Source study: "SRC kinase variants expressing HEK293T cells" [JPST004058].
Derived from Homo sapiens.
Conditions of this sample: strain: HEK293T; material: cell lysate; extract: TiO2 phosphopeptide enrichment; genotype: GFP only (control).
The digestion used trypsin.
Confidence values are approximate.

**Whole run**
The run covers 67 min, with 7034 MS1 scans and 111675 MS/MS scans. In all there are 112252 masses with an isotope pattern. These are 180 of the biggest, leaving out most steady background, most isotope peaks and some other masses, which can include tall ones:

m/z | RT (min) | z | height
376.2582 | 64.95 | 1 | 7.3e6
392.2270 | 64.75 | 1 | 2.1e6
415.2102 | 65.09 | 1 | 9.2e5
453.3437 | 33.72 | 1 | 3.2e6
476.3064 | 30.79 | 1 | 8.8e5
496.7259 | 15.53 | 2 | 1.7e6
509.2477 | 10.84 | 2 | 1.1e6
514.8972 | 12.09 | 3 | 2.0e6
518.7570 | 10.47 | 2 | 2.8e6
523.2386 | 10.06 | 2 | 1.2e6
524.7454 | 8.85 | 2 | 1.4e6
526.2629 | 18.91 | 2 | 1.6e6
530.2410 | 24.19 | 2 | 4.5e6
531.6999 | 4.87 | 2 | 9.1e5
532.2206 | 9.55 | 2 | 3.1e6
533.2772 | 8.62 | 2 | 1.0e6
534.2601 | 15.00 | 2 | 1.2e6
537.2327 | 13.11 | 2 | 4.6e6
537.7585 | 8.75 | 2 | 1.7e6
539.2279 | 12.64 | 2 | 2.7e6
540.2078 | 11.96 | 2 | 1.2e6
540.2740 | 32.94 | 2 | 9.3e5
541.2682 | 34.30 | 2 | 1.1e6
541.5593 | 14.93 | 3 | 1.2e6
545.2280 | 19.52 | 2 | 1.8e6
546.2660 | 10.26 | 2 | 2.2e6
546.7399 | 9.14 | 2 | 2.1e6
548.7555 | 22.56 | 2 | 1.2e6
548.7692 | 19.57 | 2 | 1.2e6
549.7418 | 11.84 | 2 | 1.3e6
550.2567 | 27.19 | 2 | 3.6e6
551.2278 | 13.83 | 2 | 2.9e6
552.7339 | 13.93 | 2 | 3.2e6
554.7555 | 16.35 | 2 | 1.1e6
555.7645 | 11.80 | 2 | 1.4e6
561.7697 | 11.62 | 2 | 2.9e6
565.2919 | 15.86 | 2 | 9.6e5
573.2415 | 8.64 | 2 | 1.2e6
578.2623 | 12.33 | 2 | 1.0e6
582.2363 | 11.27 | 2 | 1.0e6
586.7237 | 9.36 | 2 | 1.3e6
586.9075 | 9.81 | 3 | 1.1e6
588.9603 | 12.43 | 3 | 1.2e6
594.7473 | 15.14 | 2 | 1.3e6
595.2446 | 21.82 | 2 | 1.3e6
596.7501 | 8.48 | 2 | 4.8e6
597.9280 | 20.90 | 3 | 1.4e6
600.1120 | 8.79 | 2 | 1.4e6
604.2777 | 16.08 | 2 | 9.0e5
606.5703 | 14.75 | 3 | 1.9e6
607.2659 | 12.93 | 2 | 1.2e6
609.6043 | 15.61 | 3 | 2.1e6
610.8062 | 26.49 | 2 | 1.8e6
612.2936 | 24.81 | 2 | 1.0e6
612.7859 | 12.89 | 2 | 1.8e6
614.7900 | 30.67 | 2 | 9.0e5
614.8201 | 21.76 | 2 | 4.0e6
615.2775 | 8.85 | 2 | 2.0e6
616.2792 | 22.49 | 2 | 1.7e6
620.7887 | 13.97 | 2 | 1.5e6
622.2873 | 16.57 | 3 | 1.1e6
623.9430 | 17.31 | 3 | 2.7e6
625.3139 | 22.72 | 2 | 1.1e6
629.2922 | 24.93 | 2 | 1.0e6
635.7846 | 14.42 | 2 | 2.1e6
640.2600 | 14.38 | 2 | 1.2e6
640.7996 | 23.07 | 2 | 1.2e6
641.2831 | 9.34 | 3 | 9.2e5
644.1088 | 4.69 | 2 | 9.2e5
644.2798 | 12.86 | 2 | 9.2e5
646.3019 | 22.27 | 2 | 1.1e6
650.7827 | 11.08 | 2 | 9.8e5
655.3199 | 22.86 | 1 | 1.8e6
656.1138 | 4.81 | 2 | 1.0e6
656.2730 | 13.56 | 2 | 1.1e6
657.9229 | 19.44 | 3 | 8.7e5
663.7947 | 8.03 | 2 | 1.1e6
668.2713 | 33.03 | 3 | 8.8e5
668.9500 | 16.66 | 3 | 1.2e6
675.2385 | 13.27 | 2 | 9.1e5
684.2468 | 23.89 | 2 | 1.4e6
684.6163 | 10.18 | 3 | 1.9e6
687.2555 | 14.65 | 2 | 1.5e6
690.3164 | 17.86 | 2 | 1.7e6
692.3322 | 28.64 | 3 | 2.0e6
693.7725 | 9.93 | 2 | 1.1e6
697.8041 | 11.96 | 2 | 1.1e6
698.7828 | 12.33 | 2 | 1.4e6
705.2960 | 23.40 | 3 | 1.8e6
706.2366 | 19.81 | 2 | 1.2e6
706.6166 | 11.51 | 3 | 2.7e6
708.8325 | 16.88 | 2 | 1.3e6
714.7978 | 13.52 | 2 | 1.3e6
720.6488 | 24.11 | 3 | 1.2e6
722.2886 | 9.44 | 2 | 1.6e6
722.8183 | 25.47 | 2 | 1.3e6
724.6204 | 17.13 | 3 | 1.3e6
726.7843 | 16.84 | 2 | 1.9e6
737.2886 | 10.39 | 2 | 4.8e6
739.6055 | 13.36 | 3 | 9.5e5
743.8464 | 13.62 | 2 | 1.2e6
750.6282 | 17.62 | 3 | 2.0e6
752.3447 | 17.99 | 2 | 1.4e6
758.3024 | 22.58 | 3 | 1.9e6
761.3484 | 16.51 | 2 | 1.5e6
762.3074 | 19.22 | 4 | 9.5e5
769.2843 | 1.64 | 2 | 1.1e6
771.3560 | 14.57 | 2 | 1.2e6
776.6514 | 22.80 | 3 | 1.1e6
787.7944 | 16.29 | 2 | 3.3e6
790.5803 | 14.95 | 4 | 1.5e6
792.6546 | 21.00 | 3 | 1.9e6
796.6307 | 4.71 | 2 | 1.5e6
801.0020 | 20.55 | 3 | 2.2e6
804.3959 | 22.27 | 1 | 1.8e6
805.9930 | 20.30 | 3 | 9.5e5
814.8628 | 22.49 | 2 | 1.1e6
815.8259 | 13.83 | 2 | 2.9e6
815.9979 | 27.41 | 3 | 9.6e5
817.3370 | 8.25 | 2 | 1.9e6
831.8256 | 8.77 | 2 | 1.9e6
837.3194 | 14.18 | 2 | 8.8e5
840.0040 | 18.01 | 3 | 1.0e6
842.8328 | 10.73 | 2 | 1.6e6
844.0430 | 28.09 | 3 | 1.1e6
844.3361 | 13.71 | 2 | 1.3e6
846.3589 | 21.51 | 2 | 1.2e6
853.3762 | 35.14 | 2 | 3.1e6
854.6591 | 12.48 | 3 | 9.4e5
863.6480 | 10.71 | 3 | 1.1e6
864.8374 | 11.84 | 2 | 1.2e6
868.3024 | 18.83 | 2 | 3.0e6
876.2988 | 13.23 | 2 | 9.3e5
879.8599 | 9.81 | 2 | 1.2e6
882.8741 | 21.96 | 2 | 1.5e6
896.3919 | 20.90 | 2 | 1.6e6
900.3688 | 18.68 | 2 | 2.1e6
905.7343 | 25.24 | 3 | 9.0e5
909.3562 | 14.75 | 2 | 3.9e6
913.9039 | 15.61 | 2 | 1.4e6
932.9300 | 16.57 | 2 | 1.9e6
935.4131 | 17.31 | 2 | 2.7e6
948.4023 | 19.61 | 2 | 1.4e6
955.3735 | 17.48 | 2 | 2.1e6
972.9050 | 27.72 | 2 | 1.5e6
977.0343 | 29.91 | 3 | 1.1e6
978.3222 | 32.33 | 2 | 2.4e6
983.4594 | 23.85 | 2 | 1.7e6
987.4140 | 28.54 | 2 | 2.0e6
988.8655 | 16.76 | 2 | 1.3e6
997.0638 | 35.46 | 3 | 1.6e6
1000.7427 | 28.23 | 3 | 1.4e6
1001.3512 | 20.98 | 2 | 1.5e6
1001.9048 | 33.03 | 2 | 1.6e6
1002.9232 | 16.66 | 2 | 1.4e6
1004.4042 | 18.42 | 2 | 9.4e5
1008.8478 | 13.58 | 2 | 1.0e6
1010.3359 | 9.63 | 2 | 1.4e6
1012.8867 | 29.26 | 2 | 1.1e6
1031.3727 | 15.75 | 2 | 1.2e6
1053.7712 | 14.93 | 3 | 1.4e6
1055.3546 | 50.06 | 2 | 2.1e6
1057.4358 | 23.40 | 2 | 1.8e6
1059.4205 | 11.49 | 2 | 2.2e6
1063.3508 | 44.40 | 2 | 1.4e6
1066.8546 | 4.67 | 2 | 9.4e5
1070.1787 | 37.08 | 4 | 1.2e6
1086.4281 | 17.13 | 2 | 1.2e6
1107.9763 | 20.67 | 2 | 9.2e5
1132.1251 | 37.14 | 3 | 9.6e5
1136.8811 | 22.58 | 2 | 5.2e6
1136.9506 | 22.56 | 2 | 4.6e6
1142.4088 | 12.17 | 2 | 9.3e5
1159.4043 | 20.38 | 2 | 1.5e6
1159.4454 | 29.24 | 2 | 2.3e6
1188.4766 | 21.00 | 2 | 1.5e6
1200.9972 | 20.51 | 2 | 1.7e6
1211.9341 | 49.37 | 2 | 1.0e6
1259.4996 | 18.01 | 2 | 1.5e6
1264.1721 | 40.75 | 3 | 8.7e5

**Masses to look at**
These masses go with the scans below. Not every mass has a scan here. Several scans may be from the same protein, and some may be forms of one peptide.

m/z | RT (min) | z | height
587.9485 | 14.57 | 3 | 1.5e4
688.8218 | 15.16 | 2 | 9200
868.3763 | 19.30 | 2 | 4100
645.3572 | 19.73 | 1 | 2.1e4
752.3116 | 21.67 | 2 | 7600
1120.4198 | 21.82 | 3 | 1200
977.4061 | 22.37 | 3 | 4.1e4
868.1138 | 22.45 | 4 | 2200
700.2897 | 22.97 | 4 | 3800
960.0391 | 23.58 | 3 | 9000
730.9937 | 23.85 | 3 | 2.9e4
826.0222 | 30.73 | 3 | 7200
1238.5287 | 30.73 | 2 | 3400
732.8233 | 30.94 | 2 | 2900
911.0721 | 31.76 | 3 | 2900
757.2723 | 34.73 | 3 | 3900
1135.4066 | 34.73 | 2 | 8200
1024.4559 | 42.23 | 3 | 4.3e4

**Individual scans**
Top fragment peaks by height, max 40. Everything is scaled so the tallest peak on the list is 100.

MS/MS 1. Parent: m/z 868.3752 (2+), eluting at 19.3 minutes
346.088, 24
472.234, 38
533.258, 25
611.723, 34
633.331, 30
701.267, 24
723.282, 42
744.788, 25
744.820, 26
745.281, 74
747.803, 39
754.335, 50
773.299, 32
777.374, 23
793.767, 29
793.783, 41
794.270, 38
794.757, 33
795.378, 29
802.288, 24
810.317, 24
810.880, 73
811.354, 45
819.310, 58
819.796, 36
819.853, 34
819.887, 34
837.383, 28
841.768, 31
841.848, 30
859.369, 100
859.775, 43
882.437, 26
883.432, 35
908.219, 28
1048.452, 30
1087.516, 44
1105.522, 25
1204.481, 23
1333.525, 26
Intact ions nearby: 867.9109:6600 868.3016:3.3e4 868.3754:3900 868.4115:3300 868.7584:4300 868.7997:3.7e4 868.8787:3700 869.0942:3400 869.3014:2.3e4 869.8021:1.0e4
Fragment matches: 859.369 is precursor-H2O++ | 747.803 is y12++ | 472.234 is b4 | 795.378 is y6 | 882.437 is y7 | 533.258 is y4 | 1105.522 is b10-H3PO4 | 777.374 is y6-H2O
Candidates, best first:
  LQETSS[+79.9663]QSYVEEQK, probability 25%
  LQET[+79.9663]SSQSYVEEQK, probability 25%
  LQETSSQS[+79.9663]YVEEQK, probability 20%
  LQETS[+79.9663]SQSYVEEQK, probability 10%
Positional isomers that this scan does not fully resolve.

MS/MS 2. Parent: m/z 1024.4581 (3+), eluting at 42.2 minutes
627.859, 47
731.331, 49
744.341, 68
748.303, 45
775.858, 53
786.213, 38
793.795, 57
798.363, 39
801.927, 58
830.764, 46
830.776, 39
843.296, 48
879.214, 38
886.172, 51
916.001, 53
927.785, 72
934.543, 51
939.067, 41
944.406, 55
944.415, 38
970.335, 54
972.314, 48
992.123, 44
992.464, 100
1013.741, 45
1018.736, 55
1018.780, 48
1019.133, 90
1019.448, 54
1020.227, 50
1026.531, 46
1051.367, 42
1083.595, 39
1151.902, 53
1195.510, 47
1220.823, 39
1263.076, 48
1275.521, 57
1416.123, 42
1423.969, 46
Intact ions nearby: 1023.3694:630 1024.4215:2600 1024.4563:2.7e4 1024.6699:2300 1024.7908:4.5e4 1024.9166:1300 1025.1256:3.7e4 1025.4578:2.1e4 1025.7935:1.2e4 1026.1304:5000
Fragment matches: 744.341 is y6 | 1018.780 is precursor-NH3+++ | 1026.531 is b10 | 798.363 is y14++ | 944.415 is y8
Candidates, best first:
  QLPALDGSLMGPES[+79.9663]PPAQEEEAPVS[+79.9663]PHK, probability 30%
  QLPALDGS[+79.9663]LMGPESPPAQEEEAPVS[+79.9663]PHK, probability 30%
Positional isomers that this scan does not fully resolve.

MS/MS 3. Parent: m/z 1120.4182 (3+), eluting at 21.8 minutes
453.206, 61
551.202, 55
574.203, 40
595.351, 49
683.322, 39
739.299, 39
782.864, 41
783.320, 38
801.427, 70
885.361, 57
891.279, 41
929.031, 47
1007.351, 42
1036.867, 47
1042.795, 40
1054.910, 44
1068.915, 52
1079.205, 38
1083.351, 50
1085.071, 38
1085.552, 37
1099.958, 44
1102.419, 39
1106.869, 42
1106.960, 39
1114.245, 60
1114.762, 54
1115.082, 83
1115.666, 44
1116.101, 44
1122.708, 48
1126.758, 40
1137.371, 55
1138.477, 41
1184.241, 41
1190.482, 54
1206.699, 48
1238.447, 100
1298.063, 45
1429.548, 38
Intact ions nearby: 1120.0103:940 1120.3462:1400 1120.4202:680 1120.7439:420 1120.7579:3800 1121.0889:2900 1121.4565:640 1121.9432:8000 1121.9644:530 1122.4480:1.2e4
Fragment matches: 453.206 is y3 | 885.361 is y7 | 1114.762 is precursor-NH3+++ | 739.299 is y12++
Candidates, best first:
  SSSGNENDEQDSDNANMSTQS[+79.9663]PVSSEEYDR, probability 45%
  SSSGNENDEQDSDNANMS[+79.9663]TQSPVSSEEYDR, probability 5%
Positional isomers that this scan does not fully resolve.

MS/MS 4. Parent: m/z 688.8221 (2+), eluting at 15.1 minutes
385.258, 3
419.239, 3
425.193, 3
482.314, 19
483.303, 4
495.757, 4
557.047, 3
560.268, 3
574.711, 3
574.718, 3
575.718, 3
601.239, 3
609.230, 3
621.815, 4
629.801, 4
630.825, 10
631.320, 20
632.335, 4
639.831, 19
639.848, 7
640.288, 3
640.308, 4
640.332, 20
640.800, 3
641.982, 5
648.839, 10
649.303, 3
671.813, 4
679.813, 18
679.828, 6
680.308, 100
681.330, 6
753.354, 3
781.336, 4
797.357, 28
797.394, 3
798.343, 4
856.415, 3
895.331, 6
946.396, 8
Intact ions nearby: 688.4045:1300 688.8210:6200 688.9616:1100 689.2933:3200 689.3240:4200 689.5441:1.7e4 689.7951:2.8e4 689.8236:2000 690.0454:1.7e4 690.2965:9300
Fragment matches: 680.308 is precursor-NH3++ | 797.357 is b7-H3PO4 | 639.831 is precursor-H3PO4++ | 482.314 is y4 | 679.813 is precursor-H2O++ | 895.331 is b7 | 495.757 is y8++ | 385.258 is y3 | 649.303 is y5 | 560.268 is y9++
Candidates, best first:
  QEEQRGS[+79.9663]PPLR, probability 99%

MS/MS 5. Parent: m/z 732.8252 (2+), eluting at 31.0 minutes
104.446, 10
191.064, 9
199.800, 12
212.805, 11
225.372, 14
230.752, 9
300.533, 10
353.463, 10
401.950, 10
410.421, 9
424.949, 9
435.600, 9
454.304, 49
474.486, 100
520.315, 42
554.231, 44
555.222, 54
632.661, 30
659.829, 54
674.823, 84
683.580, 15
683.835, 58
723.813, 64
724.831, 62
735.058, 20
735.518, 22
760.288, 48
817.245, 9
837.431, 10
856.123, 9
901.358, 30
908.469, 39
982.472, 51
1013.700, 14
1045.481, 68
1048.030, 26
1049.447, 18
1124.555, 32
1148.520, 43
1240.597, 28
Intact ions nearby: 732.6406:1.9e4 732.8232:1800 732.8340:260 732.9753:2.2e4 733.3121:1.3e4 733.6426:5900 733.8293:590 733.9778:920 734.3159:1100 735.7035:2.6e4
Fragment matches: 723.813 is precursor-H2O++ | 683.835 is precursor-H3PO4++ | 454.304 is y4 | 554.231 is b10-H3PO4++
Candidates, best first:
  HS[+79.9663]EEAEFTPPLK, probability 50%
  HSEEAEFT[+79.9663]PPLK, probability 10%
Positional isomers that this scan does not fully resolve.

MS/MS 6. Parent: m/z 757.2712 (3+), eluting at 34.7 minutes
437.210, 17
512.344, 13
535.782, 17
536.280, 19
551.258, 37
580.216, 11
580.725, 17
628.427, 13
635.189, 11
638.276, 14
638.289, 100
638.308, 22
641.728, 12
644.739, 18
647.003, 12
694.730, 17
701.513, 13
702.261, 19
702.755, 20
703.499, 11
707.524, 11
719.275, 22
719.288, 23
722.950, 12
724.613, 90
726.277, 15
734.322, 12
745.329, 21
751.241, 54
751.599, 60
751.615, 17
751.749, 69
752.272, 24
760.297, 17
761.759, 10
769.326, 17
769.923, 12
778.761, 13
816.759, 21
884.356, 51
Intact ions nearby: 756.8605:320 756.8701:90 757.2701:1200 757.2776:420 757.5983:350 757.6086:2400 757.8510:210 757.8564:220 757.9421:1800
Fragment matches: 638.289 is y5 | 724.613 is precursor-H3PO4+++ | 751.749 is b11++ M+1 | 751.599 is precursor-NH3+++ | 751.241 is b11++ | 884.356 is y7 | 551.258 is y4 | 745.329 is b5 | 816.759 is b12++ | 702.261 is b11-H3PO4++ | 644.739 is b10-H3PO4++ | 437.210 is y3 | 769.326 is y6 | 778.761 is y13-H3PO4++ | 580.216 is b9-H3PO4++
Candidates, best first:
  WKDWEDDS[+79.9663]DEDMSNFDR, probability 99%

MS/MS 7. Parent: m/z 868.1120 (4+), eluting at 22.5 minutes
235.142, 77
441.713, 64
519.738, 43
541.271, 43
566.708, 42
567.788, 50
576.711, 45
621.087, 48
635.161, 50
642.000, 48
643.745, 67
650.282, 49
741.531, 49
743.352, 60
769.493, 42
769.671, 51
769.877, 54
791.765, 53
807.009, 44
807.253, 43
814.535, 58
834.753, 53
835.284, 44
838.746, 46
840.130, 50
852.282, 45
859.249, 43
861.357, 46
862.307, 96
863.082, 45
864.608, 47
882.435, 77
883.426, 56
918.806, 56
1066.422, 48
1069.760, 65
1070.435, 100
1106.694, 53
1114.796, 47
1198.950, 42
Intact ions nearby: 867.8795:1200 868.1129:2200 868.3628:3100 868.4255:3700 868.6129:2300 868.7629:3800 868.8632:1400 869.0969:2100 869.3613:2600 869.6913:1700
Fragment matches: no assignments
Candidates, best first: no confident match

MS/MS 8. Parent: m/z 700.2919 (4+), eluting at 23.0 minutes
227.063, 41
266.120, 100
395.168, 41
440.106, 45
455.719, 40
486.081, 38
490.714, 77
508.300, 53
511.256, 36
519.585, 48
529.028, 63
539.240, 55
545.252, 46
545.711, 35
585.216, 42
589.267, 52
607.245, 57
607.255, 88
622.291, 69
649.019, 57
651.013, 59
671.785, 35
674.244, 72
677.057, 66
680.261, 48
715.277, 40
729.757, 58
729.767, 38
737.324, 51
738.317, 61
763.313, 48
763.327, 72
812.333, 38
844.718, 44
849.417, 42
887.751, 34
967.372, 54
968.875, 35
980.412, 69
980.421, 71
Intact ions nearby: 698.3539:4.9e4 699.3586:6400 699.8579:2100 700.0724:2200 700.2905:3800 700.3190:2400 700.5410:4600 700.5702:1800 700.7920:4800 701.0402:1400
Fragment matches: 266.120 is b2 | 490.714 is b8++ | 674.244 is y12++ | 980.412 is b8 | 622.291 is b5 | 539.240 is b9++ | 967.372 is y17++ | 737.324 is b6 | 395.168 is b3 | 729.767 is y13-NH3++
Candidates, best first:
  HQEVQDQDPVFQGSDSSGY[+79.9663]QSDHK, probability 70%
  HQEVQDQDPVFQGSDSSGYQS[+79.9663]DHK, probability 5%
  HQEVQDQDPVFQGSDS[+79.9663]SGYQSDHK, probability 5%
Positional isomers that this scan does not fully resolve.

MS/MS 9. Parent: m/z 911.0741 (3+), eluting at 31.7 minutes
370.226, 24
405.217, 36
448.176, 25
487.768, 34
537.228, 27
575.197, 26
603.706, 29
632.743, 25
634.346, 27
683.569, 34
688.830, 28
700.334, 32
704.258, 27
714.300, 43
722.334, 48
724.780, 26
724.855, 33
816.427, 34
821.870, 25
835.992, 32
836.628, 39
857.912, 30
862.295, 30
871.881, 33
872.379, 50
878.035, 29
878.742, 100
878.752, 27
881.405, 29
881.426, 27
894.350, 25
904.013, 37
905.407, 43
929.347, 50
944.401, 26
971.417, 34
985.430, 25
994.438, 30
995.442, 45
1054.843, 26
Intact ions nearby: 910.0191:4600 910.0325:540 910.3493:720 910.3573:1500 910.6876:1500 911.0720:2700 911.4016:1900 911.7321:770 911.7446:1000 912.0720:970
Fragment matches: 872.379 is b16-NH3++ | 722.334 is b13++ | 905.407 is precursor-NH3+++ | 405.217 is y3 | 971.417 is y9 | 816.427 is y8-H3PO4 | 871.881 is b16-H2O++ | 994.438 is b19-H3PO4++ | 881.405 is y17-H3PO4++ | 821.870 is b15-NH3++
Candidates, best first:
  SDISERPSVDDIESETGS[+79.9663]TGALETR, probability 45%
  SDISERPSVDDIESETGST[+79.9663]GALETR, probability 35%
  SDISERPSVDDIESETGSTGALET[+79.9663]R, probability 5%
Positional isomers that this scan does not fully resolve.

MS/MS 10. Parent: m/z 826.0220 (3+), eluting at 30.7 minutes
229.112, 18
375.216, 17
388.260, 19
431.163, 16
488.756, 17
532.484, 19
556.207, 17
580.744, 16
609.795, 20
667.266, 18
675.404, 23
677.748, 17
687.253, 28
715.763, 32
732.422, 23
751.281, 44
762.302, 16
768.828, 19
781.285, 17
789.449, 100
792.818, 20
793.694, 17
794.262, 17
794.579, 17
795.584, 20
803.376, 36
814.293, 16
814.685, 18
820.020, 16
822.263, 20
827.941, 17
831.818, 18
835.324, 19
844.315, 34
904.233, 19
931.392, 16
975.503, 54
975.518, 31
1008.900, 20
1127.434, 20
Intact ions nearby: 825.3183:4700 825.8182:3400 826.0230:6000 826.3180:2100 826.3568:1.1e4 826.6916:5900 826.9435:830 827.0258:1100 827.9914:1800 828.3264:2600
Fragment matches: 789.449 is y8 | 751.281 is b13++ | 844.315 is b15++ | 715.763 is b12++ | 975.518 is y10 | 687.253 is b11++ | 732.422 is y7 | 675.404 is y6 | 388.260 is y3 | 556.207 is b9-H2O++ | 375.216 is b3 | 580.744 is b10-H3PO4++ | 820.020 is precursor-H2O+++
Candidates, best first:
  RAFVEDS[+79.9663]EDEDGAGEGGSSLLQK, probability 90%

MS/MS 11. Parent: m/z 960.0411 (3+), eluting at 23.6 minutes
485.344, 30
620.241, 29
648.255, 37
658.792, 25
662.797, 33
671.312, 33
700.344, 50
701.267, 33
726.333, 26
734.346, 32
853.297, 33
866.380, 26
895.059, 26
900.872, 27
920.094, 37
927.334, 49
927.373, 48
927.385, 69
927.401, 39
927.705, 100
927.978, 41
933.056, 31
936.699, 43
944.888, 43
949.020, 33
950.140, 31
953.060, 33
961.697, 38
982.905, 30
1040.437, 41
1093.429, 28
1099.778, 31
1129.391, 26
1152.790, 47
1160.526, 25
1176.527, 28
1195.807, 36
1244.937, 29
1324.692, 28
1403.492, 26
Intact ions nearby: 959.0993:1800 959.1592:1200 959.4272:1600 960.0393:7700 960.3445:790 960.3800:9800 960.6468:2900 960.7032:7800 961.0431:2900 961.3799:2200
Fragment matches: 927.705 is precursor-H3PO4+++ M+1 | 927.373 is precursor-H3PO4+++ | 982.905 is b17++ | 1176.527 is b10 | 900.872 is y16-H3PO4++ | 726.333 is b12++
Candidates, best first:
  HQEVQDQDPVFQGSDS[+79.9663]SGYQS[+79.9663]DHK, probability 10%
  HQEVQDQDPVFQGSDSS[+79.9663]GYQS[+79.9663]DHK, probability 10%
  HQEVQDQDPVFQGSDS[+79.9663]S[+79.9663]GYQSDHK, probability 10%
  HQEVQDQDPVFQGS[+79.9663]DSSGYQS[+79.9663]DHK, probability 5%
Positional isomers that this scan does not fully resolve.

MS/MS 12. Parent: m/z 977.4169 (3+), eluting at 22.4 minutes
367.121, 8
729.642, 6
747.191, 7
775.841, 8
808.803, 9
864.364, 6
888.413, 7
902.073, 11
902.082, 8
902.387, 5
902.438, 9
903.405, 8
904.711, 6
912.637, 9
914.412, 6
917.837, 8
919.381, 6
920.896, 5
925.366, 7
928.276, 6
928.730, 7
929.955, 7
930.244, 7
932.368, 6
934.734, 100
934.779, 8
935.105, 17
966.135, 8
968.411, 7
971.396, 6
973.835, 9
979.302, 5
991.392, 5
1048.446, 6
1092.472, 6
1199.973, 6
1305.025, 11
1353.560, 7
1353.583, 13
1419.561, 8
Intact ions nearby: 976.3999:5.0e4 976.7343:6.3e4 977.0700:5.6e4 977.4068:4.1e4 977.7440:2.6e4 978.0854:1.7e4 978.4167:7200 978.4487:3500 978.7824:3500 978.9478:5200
Fragment matches: 934.734 is y29+++ | 971.396 is precursor-H2O+++ | 1092.472 is y23-H3PO4++ | 991.392 is y19++ | 902.387 is y8-H2O
Candidates, best first:
  GAPPPAASASAAASGGEDEEEASS[+79.9663]PDSGHLK, probability 30%
  GAPPPAASASAAASGGEDEEEASSPDS[+79.9663]GHLK, probability 15%
  GAPPPAASASAAASGGEDEEEAS[+79.9663]SPDSGHLK, probability 5%
Positional isomers that this scan does not fully resolve.

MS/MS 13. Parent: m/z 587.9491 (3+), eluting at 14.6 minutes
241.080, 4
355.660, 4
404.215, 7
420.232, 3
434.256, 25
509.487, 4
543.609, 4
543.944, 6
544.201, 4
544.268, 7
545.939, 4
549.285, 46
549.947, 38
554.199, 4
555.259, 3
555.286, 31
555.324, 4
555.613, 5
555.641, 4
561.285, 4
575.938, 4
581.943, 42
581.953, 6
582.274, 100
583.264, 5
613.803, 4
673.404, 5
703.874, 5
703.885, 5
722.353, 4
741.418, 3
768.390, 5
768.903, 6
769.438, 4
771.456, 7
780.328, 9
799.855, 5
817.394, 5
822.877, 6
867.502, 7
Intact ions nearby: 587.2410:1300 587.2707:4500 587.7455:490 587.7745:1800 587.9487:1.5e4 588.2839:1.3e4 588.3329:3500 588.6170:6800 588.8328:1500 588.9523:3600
Fragment matches: 582.274 is precursor-NH3+++ | 581.943 is precursor-H2O+++ | 555.286 is precursor-H3PO4+++ | 434.256 is y8++ | 404.215 is y4 | 867.502 is y8 | 799.855 is b14-NH3++ | 817.394 is y14++ | 673.404 is y6 | 703.874 is y13-H3PO4++ | 768.390 is y14-H3PO4++ | 241.080 is b2-NH3 | 355.660 is b6-H2O++
Candidates, best first:
  QEEQRGS[+79.9663]PPLRAEGK, probability 90%

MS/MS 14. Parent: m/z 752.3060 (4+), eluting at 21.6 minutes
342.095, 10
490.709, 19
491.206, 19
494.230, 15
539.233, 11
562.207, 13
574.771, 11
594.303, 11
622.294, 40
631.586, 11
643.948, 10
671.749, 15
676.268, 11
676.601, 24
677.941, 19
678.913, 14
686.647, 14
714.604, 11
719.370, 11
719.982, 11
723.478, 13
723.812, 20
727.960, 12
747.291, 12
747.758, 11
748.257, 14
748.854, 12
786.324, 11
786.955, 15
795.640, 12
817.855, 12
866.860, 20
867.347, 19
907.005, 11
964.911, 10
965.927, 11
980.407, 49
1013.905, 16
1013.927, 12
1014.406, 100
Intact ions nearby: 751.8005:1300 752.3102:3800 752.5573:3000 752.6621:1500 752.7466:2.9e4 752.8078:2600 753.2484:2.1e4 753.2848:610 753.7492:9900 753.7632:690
Fragment matches: 980.407 is b8 | 622.294 is b5 | 676.601 is y17+++ M+1 | 491.206 is b8++ M+1 | 490.709 is b8++ | 1013.905 is y17++ | 494.230 is b4 | 795.640 is y20+++ | 594.303 is a5 | 676.268 is y17+++ | 539.233 is b9++ | 964.911 is y17-H3PO4++
Candidates, best first:
  HQEVQDQDPVFQGS[+79.9663]DSSGYQS[+79.9663]DHKK, probability 20%
  HQEVQDQDPVFQGSDS[+79.9663]SGYQS[+79.9663]DHKK, probability 15%
  HQEVQDQDPVFQGSDSS[+79.9663]GYQS[+79.9663]DHKK, probability 10%
  HQEVQDQDPVFQGSDSSGY[+79.9663]QS[+79.9663]DHKK, probability 10%
Positional isomers that this scan does not fully resolve.

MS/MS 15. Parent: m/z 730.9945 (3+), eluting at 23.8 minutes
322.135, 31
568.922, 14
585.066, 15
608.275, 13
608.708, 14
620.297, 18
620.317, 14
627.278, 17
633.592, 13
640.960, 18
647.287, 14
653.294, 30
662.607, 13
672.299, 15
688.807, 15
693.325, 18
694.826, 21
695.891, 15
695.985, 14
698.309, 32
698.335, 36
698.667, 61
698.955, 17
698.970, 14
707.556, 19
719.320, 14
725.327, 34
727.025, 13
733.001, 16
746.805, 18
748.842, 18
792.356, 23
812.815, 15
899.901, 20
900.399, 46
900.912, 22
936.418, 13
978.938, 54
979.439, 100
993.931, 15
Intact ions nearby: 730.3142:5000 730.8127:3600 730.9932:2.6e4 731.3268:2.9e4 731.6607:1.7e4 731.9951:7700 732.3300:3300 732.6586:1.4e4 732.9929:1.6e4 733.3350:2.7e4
Fragment matches: 979.439 is y18++ M+1 | 698.667 is precursor-H3PO4+++ M+1 | 978.938 is y18++ | 698.335 is precursor-H3PO4+++ | 725.327 is precursor-NH3+++ | 698.309 is y12++ | 322.135 is b3 | 792.356 is y14++ | 899.901 is y16++ | 748.842 is y13++ | 627.278 is b12++ | 608.275 is b6
Candidates, best first:
  SFSASQSTDREGAS[+79.9663]PVTEVR, probability 80%
  SFSASQSTDREGASPVT[+79.9663]EVR, probability 5%
Positional isomers that this scan does not fully resolve.

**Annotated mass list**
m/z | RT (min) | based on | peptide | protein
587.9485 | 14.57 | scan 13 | QEEQRGS[+79.9663]PPLRAEGK | GDAP1
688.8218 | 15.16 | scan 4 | QEEQRGS[+79.9663]PPLR | GDAP1
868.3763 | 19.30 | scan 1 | LQETSS[+79.9663]QSYVEEQK (site uncertain) | KRI1
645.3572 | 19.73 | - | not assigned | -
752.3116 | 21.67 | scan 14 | HQEVQDQDPVFQGS[+79.9663]DSSGYQS[+79.9663]DHKK (only a guess) | POLR1F, if the peptide is right
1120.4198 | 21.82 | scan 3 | SSSGNENDEQDSDNANMSTQS[+79.9663]PVSSEEYDR (only a guess) | LRCH2, if the peptide is right
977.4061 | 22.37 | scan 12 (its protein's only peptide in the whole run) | GAPPPAASASAAASGGEDEEEASS[+79.9663]PDSGHLK (only a guess) | ZNF367, if the peptide is right (rests on one peptide)
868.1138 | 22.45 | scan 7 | not assigned | -
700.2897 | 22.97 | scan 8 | HQEVQDQDPVFQGSDSSGY[+79.9663]QSDHK (uncertain) | POLR1F, if the peptide is right
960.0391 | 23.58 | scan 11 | HQEVQDQDPVFQGSDS[+79.9663]SGYQS[+79.9663]DHK (only a guess) | POLR1F, if the peptide is right
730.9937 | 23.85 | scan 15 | SFSASQSTDREGAS[+79.9663]PVTEVR (site uncertain) | ZBTB21
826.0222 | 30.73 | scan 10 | RAFVEDS[+79.9663]EDEDGAGEGGSSLLQK | KRI1
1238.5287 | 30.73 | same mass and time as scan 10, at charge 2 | RAFVEDS[+79.9663]EDEDGAGEGGSSLLQK | KRI1
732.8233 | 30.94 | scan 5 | HS[+79.9663]EEAEFTPPLK (uncertain) | POLR1F, if the peptide is right
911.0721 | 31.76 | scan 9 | SDISERPSVDDIESETGS[+79.9663]TGALETR (site uncertain) | C2CD2L
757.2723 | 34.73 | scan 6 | WKDWEDDS[+79.9663]DEDMSNFDR | PTGES3
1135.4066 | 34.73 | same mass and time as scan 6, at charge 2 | WKDWEDDS[+79.9663]DEDMSNFDR | PTGES3
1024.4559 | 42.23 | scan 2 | QLPALDGSLMGPES[+79.9663]PPAQEEEAPVS[+79.9663]PHK (only a guess) | KRI1, if the peptide is right

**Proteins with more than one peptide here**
- Scans 1 and 10: 2 peptides of Protein KRI1 homolog (KRI1, Q8N9T8). These scans cover residues 145-158 and 165-187 of its 703 residues. Scan 2 may belong here too.
- Scans 4 and 13: 2 peptides of Ganglioside-induced differentiation-associated protein 1 (GDAP1, Q8TB36). These scans cover residues 5-19 of its 358 residues.